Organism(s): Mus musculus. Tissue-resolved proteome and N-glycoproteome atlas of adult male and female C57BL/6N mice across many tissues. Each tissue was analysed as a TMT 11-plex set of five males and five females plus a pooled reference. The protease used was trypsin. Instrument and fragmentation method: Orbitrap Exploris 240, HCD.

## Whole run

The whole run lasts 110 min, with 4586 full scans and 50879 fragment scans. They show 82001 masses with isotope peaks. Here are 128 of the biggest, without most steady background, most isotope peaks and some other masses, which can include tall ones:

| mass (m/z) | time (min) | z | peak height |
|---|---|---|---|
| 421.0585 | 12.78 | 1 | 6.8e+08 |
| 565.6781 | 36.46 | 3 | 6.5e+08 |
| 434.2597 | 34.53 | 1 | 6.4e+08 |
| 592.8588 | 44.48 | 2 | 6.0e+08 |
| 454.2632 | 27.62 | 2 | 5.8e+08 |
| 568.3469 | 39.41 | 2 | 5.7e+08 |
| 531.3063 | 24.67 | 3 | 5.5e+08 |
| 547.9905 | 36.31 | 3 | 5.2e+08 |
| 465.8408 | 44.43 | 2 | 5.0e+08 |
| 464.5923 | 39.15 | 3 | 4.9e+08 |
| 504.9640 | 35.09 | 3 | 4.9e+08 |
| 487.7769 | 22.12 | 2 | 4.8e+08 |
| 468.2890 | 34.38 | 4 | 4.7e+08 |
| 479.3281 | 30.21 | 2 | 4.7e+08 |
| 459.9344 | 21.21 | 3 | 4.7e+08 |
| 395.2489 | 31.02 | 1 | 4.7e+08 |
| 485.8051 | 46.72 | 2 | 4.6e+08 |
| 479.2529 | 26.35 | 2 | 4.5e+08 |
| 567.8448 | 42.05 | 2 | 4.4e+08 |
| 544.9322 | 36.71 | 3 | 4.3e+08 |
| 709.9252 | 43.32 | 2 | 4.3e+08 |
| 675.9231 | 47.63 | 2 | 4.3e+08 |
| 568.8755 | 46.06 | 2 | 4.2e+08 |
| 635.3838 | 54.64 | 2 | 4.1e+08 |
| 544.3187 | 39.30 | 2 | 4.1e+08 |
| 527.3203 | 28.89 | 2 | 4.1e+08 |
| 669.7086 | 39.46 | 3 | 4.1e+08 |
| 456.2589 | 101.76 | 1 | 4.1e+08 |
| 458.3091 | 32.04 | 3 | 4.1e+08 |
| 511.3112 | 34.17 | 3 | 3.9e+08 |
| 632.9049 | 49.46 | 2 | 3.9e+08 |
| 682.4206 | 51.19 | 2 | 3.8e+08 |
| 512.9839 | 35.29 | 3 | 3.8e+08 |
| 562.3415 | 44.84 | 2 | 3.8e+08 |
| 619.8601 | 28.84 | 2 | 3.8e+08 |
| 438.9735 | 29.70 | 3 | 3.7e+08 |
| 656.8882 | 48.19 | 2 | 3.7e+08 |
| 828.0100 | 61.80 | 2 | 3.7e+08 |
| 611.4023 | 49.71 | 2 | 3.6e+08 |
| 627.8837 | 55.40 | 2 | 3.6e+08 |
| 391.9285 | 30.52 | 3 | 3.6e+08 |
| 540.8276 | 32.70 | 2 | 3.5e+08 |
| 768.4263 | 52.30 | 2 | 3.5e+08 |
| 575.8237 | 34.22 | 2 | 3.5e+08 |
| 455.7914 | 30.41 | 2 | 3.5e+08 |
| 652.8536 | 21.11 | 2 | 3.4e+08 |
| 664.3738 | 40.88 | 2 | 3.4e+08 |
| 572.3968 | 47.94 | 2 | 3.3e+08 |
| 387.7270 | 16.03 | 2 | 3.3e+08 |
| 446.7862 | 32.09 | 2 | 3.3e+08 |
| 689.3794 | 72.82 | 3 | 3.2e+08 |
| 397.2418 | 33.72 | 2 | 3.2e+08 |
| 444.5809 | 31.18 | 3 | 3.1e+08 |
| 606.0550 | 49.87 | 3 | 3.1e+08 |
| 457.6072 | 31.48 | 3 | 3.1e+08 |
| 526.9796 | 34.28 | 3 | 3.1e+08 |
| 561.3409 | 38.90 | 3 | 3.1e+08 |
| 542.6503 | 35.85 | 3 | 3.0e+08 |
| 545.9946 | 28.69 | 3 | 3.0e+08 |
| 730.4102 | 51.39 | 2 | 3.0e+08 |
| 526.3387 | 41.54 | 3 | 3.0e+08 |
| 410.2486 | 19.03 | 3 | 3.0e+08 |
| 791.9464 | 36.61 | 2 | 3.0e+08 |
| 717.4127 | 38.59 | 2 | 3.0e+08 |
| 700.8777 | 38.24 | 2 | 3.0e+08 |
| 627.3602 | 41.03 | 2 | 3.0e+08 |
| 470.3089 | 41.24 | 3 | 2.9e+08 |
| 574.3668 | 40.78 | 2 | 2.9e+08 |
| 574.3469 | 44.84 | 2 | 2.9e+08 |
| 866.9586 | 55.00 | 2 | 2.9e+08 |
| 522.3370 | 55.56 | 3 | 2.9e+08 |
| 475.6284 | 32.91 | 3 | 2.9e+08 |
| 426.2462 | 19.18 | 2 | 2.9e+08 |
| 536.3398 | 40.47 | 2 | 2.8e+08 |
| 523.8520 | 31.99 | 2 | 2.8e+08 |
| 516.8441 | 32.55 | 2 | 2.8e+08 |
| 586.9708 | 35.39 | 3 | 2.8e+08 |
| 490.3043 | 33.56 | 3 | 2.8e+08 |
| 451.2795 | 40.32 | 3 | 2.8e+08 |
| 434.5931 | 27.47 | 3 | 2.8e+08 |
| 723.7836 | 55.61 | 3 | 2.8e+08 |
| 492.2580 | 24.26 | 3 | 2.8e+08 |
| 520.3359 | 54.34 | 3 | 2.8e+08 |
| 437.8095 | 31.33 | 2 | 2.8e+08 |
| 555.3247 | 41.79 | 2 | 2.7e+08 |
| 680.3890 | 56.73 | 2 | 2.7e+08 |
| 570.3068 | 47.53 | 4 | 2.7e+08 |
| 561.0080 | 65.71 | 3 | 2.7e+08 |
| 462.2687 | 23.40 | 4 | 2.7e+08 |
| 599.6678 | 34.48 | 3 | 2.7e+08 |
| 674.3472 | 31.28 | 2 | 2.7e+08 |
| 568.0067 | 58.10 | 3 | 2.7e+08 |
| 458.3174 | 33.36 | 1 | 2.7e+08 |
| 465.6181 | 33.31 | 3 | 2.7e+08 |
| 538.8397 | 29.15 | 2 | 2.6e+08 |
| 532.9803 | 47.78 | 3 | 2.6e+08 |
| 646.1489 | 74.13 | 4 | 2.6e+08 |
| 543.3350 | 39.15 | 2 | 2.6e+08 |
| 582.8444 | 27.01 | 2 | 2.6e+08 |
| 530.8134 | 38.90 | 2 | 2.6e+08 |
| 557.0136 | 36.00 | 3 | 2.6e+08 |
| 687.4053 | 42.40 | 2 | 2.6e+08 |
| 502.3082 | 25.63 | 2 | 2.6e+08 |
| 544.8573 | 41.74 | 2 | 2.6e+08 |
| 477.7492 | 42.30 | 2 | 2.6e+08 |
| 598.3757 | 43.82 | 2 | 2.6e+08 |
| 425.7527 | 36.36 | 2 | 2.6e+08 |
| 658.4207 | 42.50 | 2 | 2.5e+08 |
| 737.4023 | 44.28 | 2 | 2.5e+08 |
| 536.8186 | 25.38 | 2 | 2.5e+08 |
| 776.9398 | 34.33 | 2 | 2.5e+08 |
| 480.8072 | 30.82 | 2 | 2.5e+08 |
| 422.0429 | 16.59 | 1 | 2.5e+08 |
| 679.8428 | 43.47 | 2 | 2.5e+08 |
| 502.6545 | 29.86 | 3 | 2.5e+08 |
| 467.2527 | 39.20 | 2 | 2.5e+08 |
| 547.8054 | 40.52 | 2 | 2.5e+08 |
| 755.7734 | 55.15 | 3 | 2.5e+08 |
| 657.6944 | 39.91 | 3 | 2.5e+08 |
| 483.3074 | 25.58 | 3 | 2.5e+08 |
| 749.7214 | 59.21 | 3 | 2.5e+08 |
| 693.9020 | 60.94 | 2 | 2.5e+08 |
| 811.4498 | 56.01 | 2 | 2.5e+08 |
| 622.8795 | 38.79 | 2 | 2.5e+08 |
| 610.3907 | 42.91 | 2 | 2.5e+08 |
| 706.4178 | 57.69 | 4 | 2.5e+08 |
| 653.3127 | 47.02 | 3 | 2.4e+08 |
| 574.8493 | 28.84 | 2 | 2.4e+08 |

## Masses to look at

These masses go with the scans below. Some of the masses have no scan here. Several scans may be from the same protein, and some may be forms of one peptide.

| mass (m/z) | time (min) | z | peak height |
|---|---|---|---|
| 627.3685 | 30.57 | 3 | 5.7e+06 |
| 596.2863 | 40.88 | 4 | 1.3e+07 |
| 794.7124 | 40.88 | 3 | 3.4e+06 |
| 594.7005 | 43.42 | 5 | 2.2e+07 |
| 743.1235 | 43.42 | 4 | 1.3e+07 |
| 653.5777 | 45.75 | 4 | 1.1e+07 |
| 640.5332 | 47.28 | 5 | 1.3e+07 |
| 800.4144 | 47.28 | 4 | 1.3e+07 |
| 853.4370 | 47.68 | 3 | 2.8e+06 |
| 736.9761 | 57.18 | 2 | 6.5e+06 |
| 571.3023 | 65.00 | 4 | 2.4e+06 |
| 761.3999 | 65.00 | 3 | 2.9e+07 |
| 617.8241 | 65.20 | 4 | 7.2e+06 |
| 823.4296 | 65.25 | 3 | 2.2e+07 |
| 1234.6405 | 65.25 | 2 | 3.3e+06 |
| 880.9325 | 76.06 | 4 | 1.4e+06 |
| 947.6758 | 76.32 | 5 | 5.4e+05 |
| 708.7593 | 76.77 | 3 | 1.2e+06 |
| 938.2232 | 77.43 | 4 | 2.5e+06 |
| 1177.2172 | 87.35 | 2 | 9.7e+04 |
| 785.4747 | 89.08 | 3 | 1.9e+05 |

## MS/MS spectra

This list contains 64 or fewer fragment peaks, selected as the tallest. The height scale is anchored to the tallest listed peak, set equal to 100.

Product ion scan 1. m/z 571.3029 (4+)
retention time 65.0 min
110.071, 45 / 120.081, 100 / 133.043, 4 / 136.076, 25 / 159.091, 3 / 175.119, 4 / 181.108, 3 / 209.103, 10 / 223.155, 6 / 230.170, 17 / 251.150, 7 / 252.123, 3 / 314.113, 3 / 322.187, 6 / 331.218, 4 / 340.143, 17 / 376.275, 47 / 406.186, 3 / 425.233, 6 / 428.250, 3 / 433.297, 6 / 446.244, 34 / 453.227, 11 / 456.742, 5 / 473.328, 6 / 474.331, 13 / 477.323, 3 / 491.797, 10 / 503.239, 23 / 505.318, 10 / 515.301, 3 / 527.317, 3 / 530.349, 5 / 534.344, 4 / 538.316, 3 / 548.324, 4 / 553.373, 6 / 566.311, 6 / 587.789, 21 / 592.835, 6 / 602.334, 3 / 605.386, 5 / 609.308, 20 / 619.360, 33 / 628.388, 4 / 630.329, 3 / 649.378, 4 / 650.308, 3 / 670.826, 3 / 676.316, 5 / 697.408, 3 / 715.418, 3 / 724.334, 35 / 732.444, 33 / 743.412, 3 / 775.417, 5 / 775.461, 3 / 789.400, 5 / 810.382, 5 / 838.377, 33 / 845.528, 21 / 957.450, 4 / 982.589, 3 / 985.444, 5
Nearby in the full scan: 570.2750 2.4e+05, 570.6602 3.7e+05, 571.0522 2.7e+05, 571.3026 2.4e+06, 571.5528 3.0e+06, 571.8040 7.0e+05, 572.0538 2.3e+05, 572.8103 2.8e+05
Annotated peaks: 376.275 [y1 +K[TMT6plex]] | 505.318 [y2 +E] | 619.360 [y3 +N] | 732.444 [y4 +I] | 845.528 [y5 +L] | 982.589 [y6 +H] | 491.797 [y6++] | 527.317 [y7++ +A] | 592.835 [y8++ +M] | 649.378 [y9++ +L] | 331.218 [b1 +[TMT6plex]-T] | 446.244 [b2 +D] | 609.308 [b3 +Y] | 724.334 [b4 +D] | 838.377 [b5 +N] | 985.444 [b6 +F] | 602.334 [y3-NH3] | 715.418 [y4-NH3] | 810.382 [a5] | 957.450 [a6] | 181.108 [internal AH-CO] | 209.103 [internal AH] | 223.155 [internal HL-CO] | 251.150 [internal HL] | 322.187 [internal AHL] | 340.143 [internal MAH] | 453.227 [internal LMAH] | 110.071 [immonium H] | 120.081 [immonium F] | 136.076 [immonium Y] | 230.170 [intact tag]
Interpretation: [TMT6plex]-TDYDNFLMAHLINEK[TMT6plex]
Confidence: very strong, 99%

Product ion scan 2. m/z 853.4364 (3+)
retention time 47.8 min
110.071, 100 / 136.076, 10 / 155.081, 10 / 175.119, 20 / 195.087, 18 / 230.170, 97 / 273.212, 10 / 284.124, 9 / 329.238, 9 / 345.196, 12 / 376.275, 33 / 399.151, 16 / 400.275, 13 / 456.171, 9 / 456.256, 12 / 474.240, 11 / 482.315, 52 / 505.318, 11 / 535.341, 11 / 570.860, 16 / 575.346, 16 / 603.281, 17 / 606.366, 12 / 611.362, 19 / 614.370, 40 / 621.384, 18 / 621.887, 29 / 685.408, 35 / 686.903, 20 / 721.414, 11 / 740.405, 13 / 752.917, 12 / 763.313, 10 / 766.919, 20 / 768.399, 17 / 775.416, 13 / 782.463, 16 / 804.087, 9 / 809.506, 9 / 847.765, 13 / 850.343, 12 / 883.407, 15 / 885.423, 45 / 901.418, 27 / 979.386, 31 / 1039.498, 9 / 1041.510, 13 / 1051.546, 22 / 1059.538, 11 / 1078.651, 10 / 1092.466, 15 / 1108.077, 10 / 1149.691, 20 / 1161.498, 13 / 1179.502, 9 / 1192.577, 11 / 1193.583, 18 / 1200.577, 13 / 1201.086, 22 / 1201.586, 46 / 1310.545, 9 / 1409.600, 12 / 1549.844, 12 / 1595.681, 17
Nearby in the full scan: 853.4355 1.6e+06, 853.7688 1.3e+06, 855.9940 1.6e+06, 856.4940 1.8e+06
Annotated peaks: 376.275 [y1 +K[TMT6plex]] | 505.318 [y2 +E] | 606.366 [y3 +T] | 482.315 [y4++ +K[TMT6plex]] | 1078.651 [y5 +D] | 1149.691 [y6 +A] | 575.346 [y6++] | 345.196 [b1 +[TMT6plex]-D] | 474.240 [b2 +E] | 603.281 [b3 +E] | 763.313 [b4 +C[Carbamidomethyl]] | 850.343 [b5 +S] | 979.386 [b6 +E] | 1092.466 [b7 +L] | 1179.502 [b8 +S] | 1310.545 [b9 +M] | 1409.600 [b10 +V] | 1595.681 [b12 +AD] | 1161.498 [b8-H2O] | 847.765 [prec-NH3+++] | 230.170 [intact tag]
Interpretation: [TMT6plex]-DEEC[Carbamidomethyl]SELSMVADK[TMT6plex]TEK[TMT6plex]
Confidence: very strong, 99%

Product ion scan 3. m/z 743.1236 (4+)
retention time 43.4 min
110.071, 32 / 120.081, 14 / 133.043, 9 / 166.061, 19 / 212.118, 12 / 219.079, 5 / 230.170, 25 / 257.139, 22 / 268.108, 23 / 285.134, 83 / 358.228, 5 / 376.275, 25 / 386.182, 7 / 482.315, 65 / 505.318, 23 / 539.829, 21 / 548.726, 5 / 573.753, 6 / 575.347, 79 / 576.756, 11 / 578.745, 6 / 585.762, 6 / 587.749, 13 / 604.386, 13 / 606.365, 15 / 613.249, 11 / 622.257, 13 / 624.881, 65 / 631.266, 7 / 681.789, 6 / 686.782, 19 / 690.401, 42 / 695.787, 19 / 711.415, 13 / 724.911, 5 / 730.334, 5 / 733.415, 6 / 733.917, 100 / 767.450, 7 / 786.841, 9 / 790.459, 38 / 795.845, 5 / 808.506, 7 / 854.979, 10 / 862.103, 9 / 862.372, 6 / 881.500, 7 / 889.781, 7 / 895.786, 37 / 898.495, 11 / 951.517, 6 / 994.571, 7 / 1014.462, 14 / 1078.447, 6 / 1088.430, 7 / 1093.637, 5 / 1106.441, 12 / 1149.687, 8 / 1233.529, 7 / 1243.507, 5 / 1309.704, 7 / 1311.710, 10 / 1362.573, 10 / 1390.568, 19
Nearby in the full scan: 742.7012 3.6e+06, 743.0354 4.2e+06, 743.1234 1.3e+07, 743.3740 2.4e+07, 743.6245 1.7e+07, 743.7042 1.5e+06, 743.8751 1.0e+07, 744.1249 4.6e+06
Compared with scan 2, this peptide measures about 411.18 Da heavier. Shared peaks include that scan's y1, y2, y3, y4++, y6 and y6++. Moved by the same mass: that scan's b3 to 1014.462 (b8 here), b6 to 1390.568 (b11 here).
Annotated peaks: 376.275 [y1 +K[TMT6plex]] | 505.318 [y2 +E] | 606.365 [y3 +T] | 482.315 [y4++ +K[TMT6plex]] | 539.829 [y5++ +D] | 1149.687 [y6 +A] | 575.347 [y6++] | 624.881 [y7++ +V] | 690.401 [y8++ +M] | 733.917 [y9++ +S] | 790.459 [y10++ +L] | 854.979 [y11++ +E] | 898.495 [y12++ +S] | 862.103 [y18+++] | 895.786 [y19+++ +T] | 285.134 [b2 +FH] | 386.182 [b3 +T] | 1014.462 [b8] | 587.749 [b9++ +C[Carbamidomethyl]] | 631.266 [b10++ +S] | 1390.568 [b11 +E] | 695.787 [b11++] | 795.845 [b13++ +LS] | 724.911 [y9-H2O++] | 578.745 [b9-H2O++] | 1243.507 [b10-H2O] | 622.257 [b10-H2O++] | 686.782 [b11-H2O++] | 786.841 [b13-H2O++] | 257.139 [a2] | 1362.573 [a11] | 219.079 [internal SM] | 110.071 [immonium H] | 120.081 [immonium F] | 133.043 [immonium C(cam)] | 230.170 [intact tag]
Interpretation: FHTVRDEEC[Carbamidomethyl]SELSMVADK[TMT6plex]TEK[TMT6plex]
Confidence: very strong, 99%

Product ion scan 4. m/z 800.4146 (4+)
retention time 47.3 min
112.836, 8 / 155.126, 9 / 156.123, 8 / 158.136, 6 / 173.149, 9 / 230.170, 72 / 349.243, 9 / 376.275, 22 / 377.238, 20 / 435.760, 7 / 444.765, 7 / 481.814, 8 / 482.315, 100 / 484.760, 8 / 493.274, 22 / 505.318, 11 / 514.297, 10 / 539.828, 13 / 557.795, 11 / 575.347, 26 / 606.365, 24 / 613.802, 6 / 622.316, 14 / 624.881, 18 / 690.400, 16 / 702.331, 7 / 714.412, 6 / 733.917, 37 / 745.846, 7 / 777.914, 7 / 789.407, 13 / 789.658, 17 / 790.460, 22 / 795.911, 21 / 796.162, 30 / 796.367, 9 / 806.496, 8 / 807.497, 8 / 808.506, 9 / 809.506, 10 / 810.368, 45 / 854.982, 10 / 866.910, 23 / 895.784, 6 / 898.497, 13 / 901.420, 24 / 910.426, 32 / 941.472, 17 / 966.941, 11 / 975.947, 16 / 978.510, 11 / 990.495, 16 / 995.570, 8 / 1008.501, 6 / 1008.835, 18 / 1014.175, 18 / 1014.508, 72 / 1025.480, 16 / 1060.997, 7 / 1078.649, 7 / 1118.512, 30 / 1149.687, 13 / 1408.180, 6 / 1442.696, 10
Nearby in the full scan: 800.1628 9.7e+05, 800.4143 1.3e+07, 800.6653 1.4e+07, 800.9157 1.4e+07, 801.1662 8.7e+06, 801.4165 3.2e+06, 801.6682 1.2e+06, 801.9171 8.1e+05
Relative to scan 3, the neutral mass is about 229.16 Da heavier. Shared peaks include scan 3's y6++, y7++, y8++, y9++, y10++, y11++, y12++ and y19+++. Moved by the same mass, divided by the ion's charge: scan 3's b2 to 514.297, b9++ to 702.331, b10++ to 745.846, b11++ to 810.368, b13++ to 910.426.
Annotated peaks: 376.275 [y1 +K[TMT6plex]] | 505.318 [y2 +E] | 606.365 [y3 +T] | 482.315 [y4++ +K[TMT6plex]] | 1078.649 [y5 +D] | 539.828 [y5++] | 1149.687 [y6 +A] | 575.347 [y6++] | 624.881 [y7++ +V] | 690.400 [y8++ +M] | 733.917 [y9++ +S] | 790.460 [y10++ +L] | 854.982 [y11++ +E] | 898.497 [y12++ +S] | 978.510 [y13++ +C[Carbamidomethyl]] | 895.784 [y19+++] | 941.472 [y20+++ +H] | 377.238 [b1 +[TMT6plex]-F] | 514.297 [b2 +H] | 714.412 [b4 +TV] | 435.760 [b5++ +R] | 493.274 [b6++ +D] | 557.795 [b7++ +E] | 622.316 [b8++ +E] | 702.331 [b9++ +C[Carbamidomethyl]] | 745.846 [b10++ +S] | 810.368 [b11++ +E] | 866.910 [b12++ +L] | 910.426 [b13++ +S] | 975.947 [b14++ +M] | 1025.480 [b15++ +V] | 1060.997 [b16++ +A] | 1118.512 [b17++ +D] | 484.760 [b6-NH3++] | 613.802 [b8-NH3++] | 901.420 [b13-H2O++] | 966.941 [b14-H2O++] | 349.243 [a1] | 795.911 [prec-H2O++++] | 796.162 [prec-NH3++++] | 230.170 [intact tag]
Interpretation: [TMT6plex]-FHTVRDEEC[Carbamidomethyl]SELSMVADK[TMT6plex]TEK[TMT6plex]
Confidence: very strong, 99%

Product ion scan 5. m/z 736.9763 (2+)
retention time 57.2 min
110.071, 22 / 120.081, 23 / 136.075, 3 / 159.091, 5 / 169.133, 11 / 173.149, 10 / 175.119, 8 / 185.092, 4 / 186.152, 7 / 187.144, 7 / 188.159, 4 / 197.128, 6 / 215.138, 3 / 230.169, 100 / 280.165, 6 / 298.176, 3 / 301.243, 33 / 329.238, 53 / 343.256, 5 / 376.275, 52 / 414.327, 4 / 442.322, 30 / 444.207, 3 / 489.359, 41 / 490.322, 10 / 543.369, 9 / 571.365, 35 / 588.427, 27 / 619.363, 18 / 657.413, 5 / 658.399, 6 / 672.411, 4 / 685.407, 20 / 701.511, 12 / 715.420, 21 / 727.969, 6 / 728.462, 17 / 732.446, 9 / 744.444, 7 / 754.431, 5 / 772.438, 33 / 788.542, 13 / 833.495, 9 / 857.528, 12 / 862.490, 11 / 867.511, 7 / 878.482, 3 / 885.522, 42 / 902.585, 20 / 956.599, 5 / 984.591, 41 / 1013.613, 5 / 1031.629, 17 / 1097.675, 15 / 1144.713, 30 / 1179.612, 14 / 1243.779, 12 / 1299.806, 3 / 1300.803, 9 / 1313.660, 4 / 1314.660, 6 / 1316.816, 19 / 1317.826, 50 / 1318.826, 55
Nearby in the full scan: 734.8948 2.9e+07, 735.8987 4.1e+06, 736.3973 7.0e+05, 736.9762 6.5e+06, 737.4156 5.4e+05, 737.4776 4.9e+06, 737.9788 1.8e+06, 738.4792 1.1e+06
Annotated peaks: 376.275 [y1 +K[TMT6plex]] | 489.359 [y2 +L] | 588.427 [y3 +V] | 701.511 [y4 +L] | 788.542 [y5 +S] | 902.585 [y6 +N] | 1031.629 [y7 +E] | 1144.713 [y8 +L] | 329.238 [b1 +[TMT6plex]-V] | 442.322 [b2 +L] | 571.365 [b3 +E] | 685.407 [b4 +N] | 772.438 [b5 +S] | 885.522 [b6 +L] | 984.591 [b7 +V] | 1097.675 [b8 +L] | 1013.613 [y7-H2O] | 754.431 [b5-H2O] | 867.511 [b6-H2O] | 301.243 [a1] | 414.327 [a2] | 543.369 [a3] | 657.413 [a4] | 744.444 [a5] | 857.528 [a6] | 956.599 [a7] | 727.969 [prec-H2O++] | 728.462 [prec-NH3++] | 444.207 [internal LENS] | 230.169 [intact tag]
Interpretation: [TMT6plex]-VLENSLVLK[TMT6plex]
Confidence: very strong, 99%

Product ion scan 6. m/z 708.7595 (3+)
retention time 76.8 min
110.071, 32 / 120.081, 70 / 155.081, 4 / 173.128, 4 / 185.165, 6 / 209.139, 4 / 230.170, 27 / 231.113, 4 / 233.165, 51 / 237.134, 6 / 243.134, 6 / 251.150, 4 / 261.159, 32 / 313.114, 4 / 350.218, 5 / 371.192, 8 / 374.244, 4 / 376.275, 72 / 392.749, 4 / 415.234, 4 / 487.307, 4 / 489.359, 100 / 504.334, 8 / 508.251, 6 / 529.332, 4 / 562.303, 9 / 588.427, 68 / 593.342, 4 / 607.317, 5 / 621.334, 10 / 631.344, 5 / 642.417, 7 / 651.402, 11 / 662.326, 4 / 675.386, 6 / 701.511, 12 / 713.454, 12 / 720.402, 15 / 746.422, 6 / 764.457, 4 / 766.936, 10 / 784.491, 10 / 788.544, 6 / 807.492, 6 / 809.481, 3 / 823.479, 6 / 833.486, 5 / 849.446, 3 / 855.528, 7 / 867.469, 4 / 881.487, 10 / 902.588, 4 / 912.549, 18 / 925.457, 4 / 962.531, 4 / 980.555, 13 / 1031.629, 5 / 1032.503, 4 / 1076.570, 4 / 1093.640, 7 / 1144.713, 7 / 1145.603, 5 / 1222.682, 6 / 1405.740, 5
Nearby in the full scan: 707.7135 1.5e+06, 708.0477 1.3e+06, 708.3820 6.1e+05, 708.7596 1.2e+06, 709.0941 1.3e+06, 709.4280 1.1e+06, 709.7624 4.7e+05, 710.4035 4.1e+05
Against scan 5, this peptide measures about 651.32 Da heavier. The peaks in common include that scan's y1, y2, y3, y4, y5, y6, y7 and y8. Shifted by that mass: scan 5's b1 to 980.555 (b8 here), b2 to 1093.640 (b9 here), b3 to 1222.682 (b10 here).
Annotated peaks: 376.275 [y1 +K[TMT6plex]] | 489.359 [y2 +L] | 588.427 [y3 +V] | 701.511 [y4 +L] | 788.544 [y5 +S] | 902.588 [y6 +N] | 1031.629 [y7 +E] | 1144.713 [y8 +L] | 261.159 [b2 +LF] | 374.244 [b3 +L] | 631.344 [b5 +EQ] | 881.487 [b7 +IH] | 980.555 [b8 +V] | 1093.640 [b9 +L] | 1222.682 [b10 +E] | 1405.740 [b12-H2O] | 233.165 [a2] | 209.139 [internal HV-CO] | 237.134 [internal HV] | 243.134 [internal LE] | 251.150 [internal IH] | 350.218 [internal IHV] | 371.192 [internal LEQ] | 508.251 [internal EQIH] | 110.071 [immonium H] | 120.081 [immonium F] | 230.170 [intact tag]
Interpretation: LFLEQIHVLENSLVLK[TMT6plex]
Confidence: very strong, 99%

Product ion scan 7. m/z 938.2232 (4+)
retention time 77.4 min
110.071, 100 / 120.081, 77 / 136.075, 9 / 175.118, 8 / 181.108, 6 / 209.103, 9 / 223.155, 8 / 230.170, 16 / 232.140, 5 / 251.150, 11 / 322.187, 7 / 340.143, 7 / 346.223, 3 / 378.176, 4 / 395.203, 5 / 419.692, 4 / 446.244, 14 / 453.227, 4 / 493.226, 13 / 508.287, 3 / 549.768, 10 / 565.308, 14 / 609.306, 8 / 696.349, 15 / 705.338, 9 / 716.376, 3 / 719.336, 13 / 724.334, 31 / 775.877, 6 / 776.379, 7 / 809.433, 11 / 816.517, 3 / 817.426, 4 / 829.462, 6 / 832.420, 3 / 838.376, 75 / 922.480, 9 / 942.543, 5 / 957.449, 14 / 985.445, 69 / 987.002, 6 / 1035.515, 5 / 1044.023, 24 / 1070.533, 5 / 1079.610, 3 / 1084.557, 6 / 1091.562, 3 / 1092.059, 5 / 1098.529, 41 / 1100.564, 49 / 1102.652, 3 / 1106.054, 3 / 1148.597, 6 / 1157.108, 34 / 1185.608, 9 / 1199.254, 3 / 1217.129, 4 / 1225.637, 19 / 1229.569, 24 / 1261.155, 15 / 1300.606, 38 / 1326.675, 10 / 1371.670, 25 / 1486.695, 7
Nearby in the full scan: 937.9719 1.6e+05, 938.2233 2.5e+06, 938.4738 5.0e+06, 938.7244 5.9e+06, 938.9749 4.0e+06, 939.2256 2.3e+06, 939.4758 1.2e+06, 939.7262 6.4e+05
Relative to scan 1, the neutral mass is about 1467.68 Da heavier. The peaks in common include scan 1's b2, b3, b4, b5 and b6. Moved by the same mass, divided by the ion's charge: scan 1's y6++ to 1225.637 (y19++ here), y7++ to 1261.155 (y20++ here), y8++ to 1326.675 (y21++ here).
Annotated peaks: 175.118 [y1 +R] | 232.140 [y2 +G] | 395.203 [y3 +Y] | 508.287 [y4 +L] | 565.308 [y5 +G] | 696.349 [y6 +M] | 809.433 [y7 +L] | 1084.557 [y9 +FQ] | 1185.608 [y10 +T] | 1371.670 [y12 +GE] | 1486.695 [y13 +D] | 922.480 [y14++ +K[TMT6plex]] | 987.002 [y15++ +E] | 1044.023 [y16++ +N] | 1100.564 [y17++ +I] | 1157.108 [y18++ +L] | 1225.637 [y19++ +H] | 817.426 [y19+++] | 1261.155 [y20++ +A] | 1326.675 [y21++ +M] | 446.244 [b2 +[TMT6plex]-TD] | 609.306 [b3 +Y] | 724.334 [b4 +D] | 838.376 [b5 +N] | 985.445 [b6 +F] | 1098.529 [b7 +L] | 1229.569 [b8 +M] | 1300.606 [b9 +A] | 719.336 [b10++ +H] | 775.877 [b11++ +L] | 832.420 [b12++ +I] | 378.176 [y3-NH3] | 1035.515 [y16-NH3++] | 1091.562 [y17-H2O++] | 1092.059 [y17-NH3++] | 1148.597 [y18-NH3++] | 1217.129 [y19-NH3++] | 957.449 [a6] | 1070.533 [a7] | 181.108 [internal AH-CO] | 209.103 [internal AH] | 223.155 [internal HL-CO] | 251.150 [internal HL] | 322.187 [internal AHL] | 340.143 [internal MAH] | 453.227 [internal LMAH] | 716.376 [internal NEK[TMT6plex]D] | 110.071 [immonium H] | 120.081 [immonium F] | 136.075 [immonium Y] | 230.170 [intact tag] | 776.379 [b11++ 13C]
Interpretation: [TMT6plex]-TDYDNFLMAHLINEK[TMT6plex]DGETFQLMGLYGR
Confidence: very strong, 99%

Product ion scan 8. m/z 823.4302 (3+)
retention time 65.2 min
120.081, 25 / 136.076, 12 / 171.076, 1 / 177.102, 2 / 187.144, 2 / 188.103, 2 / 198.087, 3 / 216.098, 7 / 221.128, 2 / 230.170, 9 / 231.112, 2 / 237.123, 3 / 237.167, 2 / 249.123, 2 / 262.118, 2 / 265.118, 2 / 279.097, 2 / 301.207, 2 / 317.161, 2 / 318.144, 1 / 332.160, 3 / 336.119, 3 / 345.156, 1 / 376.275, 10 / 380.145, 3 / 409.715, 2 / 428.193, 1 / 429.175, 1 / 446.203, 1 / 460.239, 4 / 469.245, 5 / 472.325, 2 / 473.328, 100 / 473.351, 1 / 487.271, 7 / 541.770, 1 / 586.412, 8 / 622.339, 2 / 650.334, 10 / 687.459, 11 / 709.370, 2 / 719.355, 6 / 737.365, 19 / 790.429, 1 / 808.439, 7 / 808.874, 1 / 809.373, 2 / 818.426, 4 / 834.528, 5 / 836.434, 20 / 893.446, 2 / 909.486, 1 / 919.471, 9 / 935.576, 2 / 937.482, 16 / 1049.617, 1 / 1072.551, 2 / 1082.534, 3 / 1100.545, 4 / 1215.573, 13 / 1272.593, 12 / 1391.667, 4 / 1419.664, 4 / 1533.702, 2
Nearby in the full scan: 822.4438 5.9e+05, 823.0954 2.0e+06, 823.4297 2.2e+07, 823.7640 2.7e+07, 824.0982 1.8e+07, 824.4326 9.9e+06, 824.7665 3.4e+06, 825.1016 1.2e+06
Annotated peaks: 376.275 [y1 +K[TMT6plex]] | 473.328 [y2 +P] | 237.167 [y2++] | 586.412 [y3 +I] | 687.459 [y4 +T] | 834.528 [y5 +F] | 935.576 [y6 +T] | 1049.617 [y7 +N] | 301.207 [b1 +[TMT6plex]-A] | 487.271 [b3 +GE] | 650.334 [b4 +Y] | 737.365 [b5 +S] | 836.434 [b6 +V] | 937.482 [b7 +T] | 1100.545 [b8 +Y] | 1215.573 [b9 +D] | 1272.593 [b10 +G] | 1419.664 [b11 +F] | 1533.702 [b12 +N] | 719.355 [b5-H2O] | 818.426 [b6-H2O] | 919.471 [b7-H2O] | 1082.534 [b8-H2O] | 622.339 [a4] | 709.370 [a5] | 808.439 [a6] | 909.486 [a7] | 1072.551 [a8] | 1391.667 [a11] | 188.103 [internal NT-CO] | 198.087 [internal NT-H2O] | 216.098 [internal NT] | 221.128 [internal TF-CO] | 231.112 [internal TF-H2O] | 237.123 [internal TY-CO] | 249.123 [internal TF] | 262.118 [internal FN] | 265.118 [internal TY] | 279.097 [internal YD] | 336.119 [internal YDG] | 380.145 [internal EYS] | 120.081 [immonium F] | 136.076 [immonium Y] | 230.170 [intact tag]
Interpretation: [TMT6plex]-AGEYSVTYDGFNTFTIPK[TMT6plex]
Confidence: very strong, 99%

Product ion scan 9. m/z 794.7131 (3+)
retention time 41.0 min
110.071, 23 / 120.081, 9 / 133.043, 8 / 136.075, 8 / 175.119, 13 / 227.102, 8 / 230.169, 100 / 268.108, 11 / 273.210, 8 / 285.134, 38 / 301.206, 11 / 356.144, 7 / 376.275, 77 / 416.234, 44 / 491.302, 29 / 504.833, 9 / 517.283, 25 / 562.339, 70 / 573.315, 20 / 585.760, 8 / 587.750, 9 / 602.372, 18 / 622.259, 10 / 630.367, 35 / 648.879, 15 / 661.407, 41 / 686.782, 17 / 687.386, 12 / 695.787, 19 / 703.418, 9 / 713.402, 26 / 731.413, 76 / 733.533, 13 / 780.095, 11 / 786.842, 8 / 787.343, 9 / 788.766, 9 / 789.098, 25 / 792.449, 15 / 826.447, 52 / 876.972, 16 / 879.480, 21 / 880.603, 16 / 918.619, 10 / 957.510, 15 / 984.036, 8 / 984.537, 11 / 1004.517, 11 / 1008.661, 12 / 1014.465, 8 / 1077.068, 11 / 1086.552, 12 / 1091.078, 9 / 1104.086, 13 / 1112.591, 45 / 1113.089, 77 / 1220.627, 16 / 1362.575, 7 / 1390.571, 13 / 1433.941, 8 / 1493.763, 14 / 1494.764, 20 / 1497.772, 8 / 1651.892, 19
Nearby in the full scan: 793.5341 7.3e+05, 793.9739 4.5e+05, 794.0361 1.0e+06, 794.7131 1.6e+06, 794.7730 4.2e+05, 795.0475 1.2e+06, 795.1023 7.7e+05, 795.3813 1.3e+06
Relative to scan 3, this peptide measures about 587.35 Da lighter. Shared peaks include that scan's b2, b8, b9++, b11, b11++ and y1. Shifted by that mass: that scan's y6 to 562.339 (y3 here).
Annotated peaks: 376.275 [y1 +K[TMT6plex]] | 491.302 [y2 +D] | 562.339 [y3 +A] | 661.407 [y4 +V] | 792.449 [y5 +M] | 879.480 [y6 +S] | 285.134 [b2 +FH] | 1014.465 [b8] | 587.750 [b9++ +C[Carbamidomethyl]] | 1390.571 [b11 +SE] | 695.787 [b11++] | 622.259 [b10-H2O++] | 686.782 [b11-H2O++] | 786.842 [b13-H2O++] | 1362.575 [a11] | 110.071 [immonium H] | 120.081 [immonium F] | 133.043 [immonium C(cam)] | 230.169 [intact tag] | 787.343 [b13-H2O++ 13C]
Interpretation: FHTVRDEEC[Carbamidomethyl]SELSMVADK[TMT6plex]
Confidence: very strong, 99%

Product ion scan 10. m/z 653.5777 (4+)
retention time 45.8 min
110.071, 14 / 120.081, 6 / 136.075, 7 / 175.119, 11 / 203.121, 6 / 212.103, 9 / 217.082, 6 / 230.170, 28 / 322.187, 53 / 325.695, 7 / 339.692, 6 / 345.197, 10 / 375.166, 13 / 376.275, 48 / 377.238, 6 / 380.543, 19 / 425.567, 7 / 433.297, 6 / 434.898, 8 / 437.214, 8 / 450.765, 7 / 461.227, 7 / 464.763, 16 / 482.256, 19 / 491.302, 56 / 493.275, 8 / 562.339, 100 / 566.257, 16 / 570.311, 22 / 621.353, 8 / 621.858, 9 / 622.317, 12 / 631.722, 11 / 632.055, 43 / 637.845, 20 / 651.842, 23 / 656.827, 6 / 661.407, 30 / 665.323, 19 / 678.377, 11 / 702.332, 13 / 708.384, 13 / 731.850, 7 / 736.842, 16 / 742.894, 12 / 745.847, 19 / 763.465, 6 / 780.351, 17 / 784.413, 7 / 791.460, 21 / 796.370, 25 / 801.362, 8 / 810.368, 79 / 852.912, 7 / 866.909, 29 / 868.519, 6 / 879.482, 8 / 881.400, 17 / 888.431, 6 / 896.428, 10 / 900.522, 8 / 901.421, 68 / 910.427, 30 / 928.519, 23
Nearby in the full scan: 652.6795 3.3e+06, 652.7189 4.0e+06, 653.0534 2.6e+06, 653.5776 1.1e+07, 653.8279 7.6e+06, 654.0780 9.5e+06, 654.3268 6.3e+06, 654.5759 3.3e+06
Compared with scan 9, this peptide measures about 229.16 Da heavier. Shared peaks include that scan's y1, y2, y3, y4 and y6. Moved by the same mass, divided by the ion's charge: that scan's b9++ to 702.332, b11++ to 810.368.
Annotated peaks: 376.275 [y1 +K[TMT6plex]] | 491.302 [y2 +D] | 562.339 [y3 +A] | 661.407 [y4 +V] | 879.482 [y6 +SM] | 377.238 [b1 +[TMT6plex]-F] | 493.275 [b6++] | 622.317 [b8++ +EE] | 702.332 [b9++ +C[Carbamidomethyl]] | 745.847 [b10++ +S] | 810.368 [b11++ +E] | 866.909 [b12++ +L] | 910.427 [b13++ +S] | 736.842 [b10-H2O++] | 801.362 [b11-H2O++] | 901.421 [b13-H2O++] | 217.082 [internal SE] | 110.071 [immonium H] | 120.081 [immonium F] | 230.170 [intact tag]
Interpretation: [TMT6plex]-FHTVRDEEC[Carbamidomethyl]SELSMVADK[TMT6plex]
Confidence: very strong, 99%

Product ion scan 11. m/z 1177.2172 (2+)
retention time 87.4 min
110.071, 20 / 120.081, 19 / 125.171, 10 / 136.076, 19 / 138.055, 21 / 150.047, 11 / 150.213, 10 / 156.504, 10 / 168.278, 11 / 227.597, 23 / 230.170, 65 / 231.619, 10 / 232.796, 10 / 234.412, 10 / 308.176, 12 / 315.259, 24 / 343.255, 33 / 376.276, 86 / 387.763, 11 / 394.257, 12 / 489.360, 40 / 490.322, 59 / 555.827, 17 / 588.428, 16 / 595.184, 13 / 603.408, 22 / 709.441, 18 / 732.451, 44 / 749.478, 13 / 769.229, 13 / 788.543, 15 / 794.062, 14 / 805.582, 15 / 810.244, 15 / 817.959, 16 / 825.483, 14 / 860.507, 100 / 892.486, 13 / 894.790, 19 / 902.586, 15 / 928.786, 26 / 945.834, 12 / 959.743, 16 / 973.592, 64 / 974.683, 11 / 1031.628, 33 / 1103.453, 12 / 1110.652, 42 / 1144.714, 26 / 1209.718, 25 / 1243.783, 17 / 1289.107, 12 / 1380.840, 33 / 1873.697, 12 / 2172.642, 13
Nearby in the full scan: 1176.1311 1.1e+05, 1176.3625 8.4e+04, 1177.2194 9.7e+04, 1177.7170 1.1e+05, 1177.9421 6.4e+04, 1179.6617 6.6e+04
Relative to scan 6, this peptide measures about 229.16 Da heavier. The peaks in common include that scan's y1, y2, y3, y5, y6, y7 and y8. Shifted by that mass: scan 6's b2 to 490.322, b3 to 603.408, b5 to 860.507, b7 to 1110.652, b8 to 1209.718.
Annotated peaks: 376.276 [y1 +K[TMT6plex]] | 489.360 [y2 +L] | 588.428 [y3 +V] | 788.543 [y5 +SL] | 902.586 [y6 +N] | 1031.628 [y7 +E] | 1144.714 [y8 +L] | 1243.783 [y9 +V] | 1380.840 [y10 +H] | 343.255 [b1 +[TMT6plex]-L] | 490.322 [b2 +F] | 603.408 [b3 +L] | 732.451 [b4 +E] | 860.507 [b5 +Q] | 973.592 [b6 +I] | 1110.652 [b7 +H] | 1209.718 [b8 +V] | 817.959 [b12-H2O++] | 315.259 [a1] | 110.071 [immonium H] | 120.081 [immonium F] | 230.170 [intact tag]
Interpretation: [TMT6plex]-LFLEQIHVLENSLVLK[TMT6plex]
Confidence: very strong, 99%

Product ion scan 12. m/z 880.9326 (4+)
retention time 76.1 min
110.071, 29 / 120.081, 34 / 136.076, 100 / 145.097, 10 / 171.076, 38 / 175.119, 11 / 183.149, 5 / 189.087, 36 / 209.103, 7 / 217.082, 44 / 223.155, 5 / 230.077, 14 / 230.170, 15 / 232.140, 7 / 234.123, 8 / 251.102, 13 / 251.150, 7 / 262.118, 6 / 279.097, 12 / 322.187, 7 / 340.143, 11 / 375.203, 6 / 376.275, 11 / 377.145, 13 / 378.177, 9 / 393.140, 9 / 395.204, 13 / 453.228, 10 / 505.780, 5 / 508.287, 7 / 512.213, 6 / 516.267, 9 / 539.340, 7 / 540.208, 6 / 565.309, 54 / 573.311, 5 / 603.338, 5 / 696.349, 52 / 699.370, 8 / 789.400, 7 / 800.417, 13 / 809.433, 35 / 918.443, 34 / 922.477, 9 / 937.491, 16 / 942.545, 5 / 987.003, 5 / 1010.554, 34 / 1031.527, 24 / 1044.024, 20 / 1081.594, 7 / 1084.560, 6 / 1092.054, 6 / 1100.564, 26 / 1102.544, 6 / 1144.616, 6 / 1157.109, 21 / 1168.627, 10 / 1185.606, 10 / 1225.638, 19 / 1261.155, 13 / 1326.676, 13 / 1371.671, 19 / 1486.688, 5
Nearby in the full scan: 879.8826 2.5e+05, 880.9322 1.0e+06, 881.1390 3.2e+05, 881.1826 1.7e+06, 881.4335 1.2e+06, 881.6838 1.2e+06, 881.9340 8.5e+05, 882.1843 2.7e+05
Compared with scan 7, this peptide measures about 229.16 Da lighter. The peaks in common include that scan's y14++, y15++, y16++, y17++, y18++, y19++, y20++ and y21++. Shifted by that mass: that scan's b2 to 217.082.
Annotated peaks: 175.119 [y1 +R] | 232.140 [y2 +G] | 395.204 [y3 +Y] | 508.287 [y4 +L] | 565.309 [y5 +G] | 696.349 [y6 +M] | 809.433 [y7 +L] | 937.491 [y8 +Q] | 1084.560 [y9 +F] | 1185.606 [y10 +T] | 1371.671 [y12 +GE] | 1486.688 [y13 +D] | 922.477 [y14++ +K[TMT6plex]] | 987.003 [y15++ +E] | 1044.024 [y16++ +N] | 1100.564 [y17++ +I] | 1157.109 [y18++ +L] | 1225.638 [y19++ +H] | 1261.155 [y20++ +A] | 1326.676 [y21++ +M] | 217.082 [b2 +TD] | 378.177 [y3-NH3] | 1092.054 [y17-NH3++] | 189.087 [a2] | 209.103 [internal AH] | 223.155 [internal HL-CO] | 230.077 [internal DN] | 234.123 [internal NF-CO] | 251.102 [internal DY-CO] | 251.150 [internal HL] | 262.118 [internal NF] | 279.097 [internal DY] | 322.187 [internal AHL] | 340.143 [internal MAH] | 375.203 [internal NFL] | 377.145 [internal DNF] | 393.140 [internal YDN] | 453.228 [internal LMAH] | 540.208 [internal YDNF] | 110.071 [immonium H] | 120.081 [immonium F] | 136.076 [immonium Y] | 230.170 [intact tag]
Interpretation: TDYDNFLMAHLINEK[TMT6plex]DGETFQLMGLYGR
Confidence: very strong, 99%

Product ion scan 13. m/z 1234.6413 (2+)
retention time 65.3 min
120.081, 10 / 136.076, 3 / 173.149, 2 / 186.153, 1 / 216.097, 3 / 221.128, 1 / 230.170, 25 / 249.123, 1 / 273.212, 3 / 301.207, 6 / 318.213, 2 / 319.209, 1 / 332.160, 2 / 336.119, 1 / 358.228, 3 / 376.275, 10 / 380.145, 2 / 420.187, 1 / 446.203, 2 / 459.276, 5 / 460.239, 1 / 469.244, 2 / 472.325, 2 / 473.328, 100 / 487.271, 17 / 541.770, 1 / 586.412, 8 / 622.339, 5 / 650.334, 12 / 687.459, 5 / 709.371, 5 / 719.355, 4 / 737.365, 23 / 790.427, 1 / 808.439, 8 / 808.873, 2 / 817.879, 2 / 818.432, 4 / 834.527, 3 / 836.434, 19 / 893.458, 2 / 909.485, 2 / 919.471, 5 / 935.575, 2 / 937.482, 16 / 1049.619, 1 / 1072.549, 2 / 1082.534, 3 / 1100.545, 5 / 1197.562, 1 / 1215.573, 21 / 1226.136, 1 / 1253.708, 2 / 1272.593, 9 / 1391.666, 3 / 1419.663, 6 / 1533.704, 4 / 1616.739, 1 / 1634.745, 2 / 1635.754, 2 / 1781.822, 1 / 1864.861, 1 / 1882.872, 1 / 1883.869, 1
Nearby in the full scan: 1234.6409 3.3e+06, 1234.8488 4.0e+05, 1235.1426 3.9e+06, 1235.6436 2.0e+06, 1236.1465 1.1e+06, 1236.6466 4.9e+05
Same neutral mass as scan 8, at another charge and at about the same time. The peaks in common include scan 8's b12, y1, y2, y3, y4, y5, y6 and y7.
Annotated peaks: 376.275 [y1 +K[TMT6plex]] | 473.328 [y2 +P] | 586.412 [y3 +I] | 687.459 [y4 +T] | 834.527 [y5 +F] | 935.575 [y6 +T] | 1049.619 [y7 +N] | 1253.708 [y9 +GF] | 301.207 [b1 +[TMT6plex]-A] | 358.228 [b2 +G] | 487.271 [b3 +E] | 650.334 [b4 +Y] | 737.365 [b5 +S] | 836.434 [b6 +V] | 937.482 [b7 +T] | 1100.545 [b8 +Y] | 1215.573 [b9 +D] | 1272.593 [b10 +G] | 1419.663 [b11 +F] | 1533.704 [b12 +N] | 1634.745 [b13 +T] | 1781.822 [b14 +F] | 1882.872 [b15 +T] | 719.355 [b5-H2O] | 919.471 [b7-H2O] | 1082.534 [b8-H2O] | 1197.562 [b9-H2O] | 1616.739 [b13-H2O] | 1864.861 [b15-H2O] | 273.212 [a1] | 459.276 [a3] | 622.339 [a4] | 709.371 [a5] | 808.439 [a6] | 909.485 [a7] | 1072.549 [a8] | 1391.666 [a11] | 1226.136 [prec-NH3++] | 216.097 [internal NT] | 221.128 [internal TF-CO] | 249.123 [internal TF] | 336.119 [internal YDG] | 380.145 [internal EYS] | 420.187 [internal GFNT] | 120.081 [immonium F] | 136.076 [immonium Y] | 230.170 [intact tag] | 1635.754 [b13 13C] | 1883.869 [b15 13C]
Interpretation: [TMT6plex]-AGEYSVTYDGFNTFTIPK[TMT6plex]
Confidence: very strong, 99%

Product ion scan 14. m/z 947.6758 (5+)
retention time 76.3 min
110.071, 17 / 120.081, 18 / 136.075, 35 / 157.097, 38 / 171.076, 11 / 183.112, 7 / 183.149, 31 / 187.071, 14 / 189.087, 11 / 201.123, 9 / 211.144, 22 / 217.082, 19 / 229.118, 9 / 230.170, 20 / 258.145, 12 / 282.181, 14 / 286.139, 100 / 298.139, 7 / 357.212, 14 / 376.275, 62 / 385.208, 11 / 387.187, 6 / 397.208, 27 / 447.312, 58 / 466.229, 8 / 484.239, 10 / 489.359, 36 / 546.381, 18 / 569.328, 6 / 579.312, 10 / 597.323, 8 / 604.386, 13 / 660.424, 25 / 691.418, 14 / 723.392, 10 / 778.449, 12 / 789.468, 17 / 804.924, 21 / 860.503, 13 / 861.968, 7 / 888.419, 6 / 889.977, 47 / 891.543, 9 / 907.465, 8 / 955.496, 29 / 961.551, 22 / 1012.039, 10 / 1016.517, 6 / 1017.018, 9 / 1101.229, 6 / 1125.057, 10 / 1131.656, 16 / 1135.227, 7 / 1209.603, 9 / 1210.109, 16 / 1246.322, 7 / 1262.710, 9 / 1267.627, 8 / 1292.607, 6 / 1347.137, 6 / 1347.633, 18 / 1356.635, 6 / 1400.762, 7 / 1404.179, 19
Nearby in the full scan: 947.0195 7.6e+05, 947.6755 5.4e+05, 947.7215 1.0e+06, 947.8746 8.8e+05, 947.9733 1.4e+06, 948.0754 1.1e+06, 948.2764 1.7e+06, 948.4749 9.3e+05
Annotated peaks: 376.275 [y1 +K[TMT6plex]] | 489.359 [y2 +I] | 604.386 [y3 +D] | 691.418 [y4 +S] | 778.449 [y5 +S] | 723.392 [y11++] | 804.924 [y12++ +Y] | 889.977 [y14++ +GL] | 955.496 [y15++ +M] | 1012.039 [y16++ +L] | 217.082 [b2 +TD] | 1292.607 [b20++] | 1356.635 [b21++ +Q] | 1347.633 [b21-H2O++] | 1404.179 [b22-H2O++] | 189.087 [a2] | 110.071 [immonium H] | 120.081 [immonium F] | 136.075 [immonium Y] | 230.170 [intact tag]
Interpretation: TDYDNFLMAHLINEK[TMT6plex]DGETFQLMGLYGREPDLSSDIK[TMT6plex]
Confidence: strong, 90%

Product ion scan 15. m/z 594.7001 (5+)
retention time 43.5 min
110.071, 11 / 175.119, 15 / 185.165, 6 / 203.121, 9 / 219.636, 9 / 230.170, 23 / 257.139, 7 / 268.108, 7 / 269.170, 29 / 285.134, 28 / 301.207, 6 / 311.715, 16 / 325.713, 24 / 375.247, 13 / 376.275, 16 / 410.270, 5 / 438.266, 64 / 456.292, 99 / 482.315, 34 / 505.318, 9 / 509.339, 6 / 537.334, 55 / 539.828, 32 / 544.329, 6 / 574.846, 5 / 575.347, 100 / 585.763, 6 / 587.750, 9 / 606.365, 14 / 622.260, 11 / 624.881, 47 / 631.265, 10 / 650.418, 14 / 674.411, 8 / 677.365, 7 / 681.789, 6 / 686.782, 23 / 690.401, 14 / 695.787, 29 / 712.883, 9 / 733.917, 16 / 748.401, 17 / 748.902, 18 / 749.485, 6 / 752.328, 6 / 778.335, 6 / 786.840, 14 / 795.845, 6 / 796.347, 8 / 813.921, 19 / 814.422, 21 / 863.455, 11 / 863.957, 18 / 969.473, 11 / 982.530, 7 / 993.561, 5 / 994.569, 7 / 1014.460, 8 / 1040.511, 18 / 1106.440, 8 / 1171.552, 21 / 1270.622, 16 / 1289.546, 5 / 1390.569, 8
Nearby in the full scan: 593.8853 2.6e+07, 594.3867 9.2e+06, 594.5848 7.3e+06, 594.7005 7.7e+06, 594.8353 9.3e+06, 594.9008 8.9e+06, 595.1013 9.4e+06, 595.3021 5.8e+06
The same neutral mass as scan 3, in a different charge state and at about the same time. The peaks in common include scan 3's y2, y3, y4++, y5++, y6++, y7++, y8++ and y9++.
Annotated peaks: 376.275 [y1 +K[TMT6plex]] | 505.318 [y2 +E] | 606.365 [y3 +T] | 482.315 [y4++ +K[TMT6plex]] | 539.828 [y5++ +D] | 575.347 [y6++ +A] | 624.881 [y7++ +V] | 690.401 [y8++ +M] | 733.917 [y9++ +S] | 285.134 [b2 +FH] | 1014.460 [b8] | 587.750 [b9++ +C[Carbamidomethyl]] | 631.265 [b10++ +S] | 1390.569 [b11 +E] | 695.787 [b11++] | 752.328 [b12++ +L] | 795.845 [b13++ +S] | 622.260 [b10-H2O++] | 686.782 [b11-H2O++] | 786.840 [b13-H2O++] | 257.139 [a2] | 544.329 [internal ADK[TMT6plex]] | 110.071 [immonium H] | 230.170 [intact tag] | 796.347 [b13++ 13C]
Interpretation: FHTVRDEEC[Carbamidomethyl]SELSMVADK[TMT6plex]TEK[TMT6plex]
Confidence: very strong, 99%

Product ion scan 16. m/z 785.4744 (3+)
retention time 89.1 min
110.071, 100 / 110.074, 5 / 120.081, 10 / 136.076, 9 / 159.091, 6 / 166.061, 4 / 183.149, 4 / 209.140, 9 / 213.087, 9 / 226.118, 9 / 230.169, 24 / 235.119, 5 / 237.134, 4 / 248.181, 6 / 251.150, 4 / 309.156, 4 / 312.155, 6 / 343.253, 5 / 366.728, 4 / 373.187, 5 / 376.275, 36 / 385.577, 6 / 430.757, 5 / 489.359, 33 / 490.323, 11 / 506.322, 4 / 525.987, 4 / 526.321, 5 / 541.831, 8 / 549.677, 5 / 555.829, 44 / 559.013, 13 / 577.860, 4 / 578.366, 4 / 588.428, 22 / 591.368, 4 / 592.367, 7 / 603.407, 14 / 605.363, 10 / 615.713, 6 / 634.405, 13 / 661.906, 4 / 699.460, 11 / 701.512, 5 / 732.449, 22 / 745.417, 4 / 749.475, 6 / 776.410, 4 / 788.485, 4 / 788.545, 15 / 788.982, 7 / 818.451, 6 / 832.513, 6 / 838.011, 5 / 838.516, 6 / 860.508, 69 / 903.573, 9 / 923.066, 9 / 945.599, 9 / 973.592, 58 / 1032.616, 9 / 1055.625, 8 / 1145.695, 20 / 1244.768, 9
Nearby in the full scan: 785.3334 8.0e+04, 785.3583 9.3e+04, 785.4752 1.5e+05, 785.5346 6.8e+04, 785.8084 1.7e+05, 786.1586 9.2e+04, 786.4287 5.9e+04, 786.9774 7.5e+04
Relative to scan 11, this peptide measures about 0.98 Da heavier. Shared peaks include that scan's b3, b4, b5, b6, y1, y2, y3 and y5. Shifted by that mass: scan 11's y6 to 903.573, y7 to 1032.616, y8 to 1145.695, y9 to 1244.768.
Annotated peaks: 376.275 [y1 +K[TMT6plex]] | 489.359 [y2 +L] | 588.428 [y3 +V] | 701.512 [y4 +L] | 788.545 [y5 +S] | 903.573 [y6 +N[Deamidated]] | 1032.616 [y7 +E] | 1145.695 [y8 +L] | 1244.768 [y9 +V] | 343.253 [b1 +[TMT6plex]-L] | 490.323 [b2 +F] | 603.407 [b3 +L] | 732.449 [b4 +E] | 860.508 [b5 +Q] | 973.592 [b6 +I] | 555.829 [b7++ +H] | 605.363 [b8++ +V] | 661.906 [b9++ +L] | 818.451 [b12-H2O++] | 832.513 [a5] | 945.599 [a6] | 209.140 [internal HV-CO] | 237.134 [internal HV] | 251.150 [internal IH] | 110.071 [immonium H] | 120.081 [immonium F] | 230.169 [intact tag]
Interpretation: [TMT6plex]-LFLEQIHVLEN[Deamidated]SLVLK[TMT6plex]
Confidence: very strong, 99%

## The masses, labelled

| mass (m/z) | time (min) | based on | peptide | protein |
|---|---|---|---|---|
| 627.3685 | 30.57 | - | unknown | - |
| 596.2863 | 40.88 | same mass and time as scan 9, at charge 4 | FHTVRDEEC[Carbamidomethyl]SELSMVADK[TMT6plex] | Mup11 (or a close relative) |
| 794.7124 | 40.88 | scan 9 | FHTVRDEEC[Carbamidomethyl]SELSMVADK[TMT6plex] | Mup11 (or a close relative) |
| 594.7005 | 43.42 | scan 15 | FHTVRDEEC[Carbamidomethyl]SELSMVADK[TMT6plex]TEK[TMT6plex] | Mup11 (or a close relative) |
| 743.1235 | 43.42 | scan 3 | FHTVRDEEC[Carbamidomethyl]SELSMVADK[TMT6plex]TEK[TMT6plex] | Mup11 (or a close relative) |
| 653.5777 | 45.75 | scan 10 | [TMT6plex]-FHTVRDEEC[Carbamidomethyl]SELSMVADK[TMT6plex] | Mup11 (or a close relative) |
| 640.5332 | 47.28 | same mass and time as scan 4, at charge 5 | [TMT6plex]-FHTVRDEEC[Carbamidomethyl]SELSMVADK[TMT6plex]TEK[TMT6plex] | Mup11 (or a close relative) |
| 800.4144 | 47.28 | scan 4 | [TMT6plex]-FHTVRDEEC[Carbamidomethyl]SELSMVADK[TMT6plex]TEK[TMT6plex] | Mup11 (or a close relative) |
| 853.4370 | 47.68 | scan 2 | [TMT6plex]-DEEC[Carbamidomethyl]SELSMVADK[TMT6plex]TEK[TMT6plex] | Mup11 (or a close relative) |
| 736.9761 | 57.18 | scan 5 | [TMT6plex]-VLENSLVLK[TMT6plex] | Mup11 (or a close relative) |
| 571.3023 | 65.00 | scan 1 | [TMT6plex]-TDYDNFLMAHLINEK[TMT6plex] | Mup11 (or a close relative) |
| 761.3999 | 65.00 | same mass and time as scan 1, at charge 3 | [TMT6plex]-TDYDNFLMAHLINEK[TMT6plex] | Mup11 (or a close relative) |
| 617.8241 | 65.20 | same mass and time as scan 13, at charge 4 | [TMT6plex]-AGEYSVTYDGFNTFTIPK[TMT6plex] | Mup11 (or a close relative) |
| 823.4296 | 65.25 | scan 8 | [TMT6plex]-AGEYSVTYDGFNTFTIPK[TMT6plex] | Mup11 (or a close relative) |
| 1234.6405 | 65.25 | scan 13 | [TMT6plex]-AGEYSVTYDGFNTFTIPK[TMT6plex] | Mup11 (or a close relative) |
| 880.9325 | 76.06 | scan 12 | TDYDNFLMAHLINEK[TMT6plex]DGETFQLMGLYGR | Mup11 (or a close relative) |
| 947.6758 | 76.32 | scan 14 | TDYDNFLMAHLINEK[TMT6plex]DGETFQLMGLYGREPDLSSDIK[TMT6plex] | Mup11 (or a close relative) |
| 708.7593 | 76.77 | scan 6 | LFLEQIHVLENSLVLK[TMT6plex] | Mup11 (or a close relative) |
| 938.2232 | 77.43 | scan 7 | [TMT6plex]-TDYDNFLMAHLINEK[TMT6plex]DGETFQLMGLYGR | Mup11 (or a close relative) |
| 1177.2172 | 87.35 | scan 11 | [TMT6plex]-LFLEQIHVLENSLVLK[TMT6plex] | Mup11 (or a close relative) |
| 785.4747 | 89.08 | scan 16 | [TMT6plex]-LFLEQIHVLEN[Deamidated]SLVLK[TMT6plex] | Mup11 (or a close relative) |

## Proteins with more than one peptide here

- Scans 1, 2, 3, 4, 5, 6, 7, 8, 9, 10, 11, 12, 13, 14, 15 and 16: 9 peptides of Major urinary protein 11 (Mup11, P04938). These scans cover residues 59-150 of its 181 residues. Each could also come from a close relative.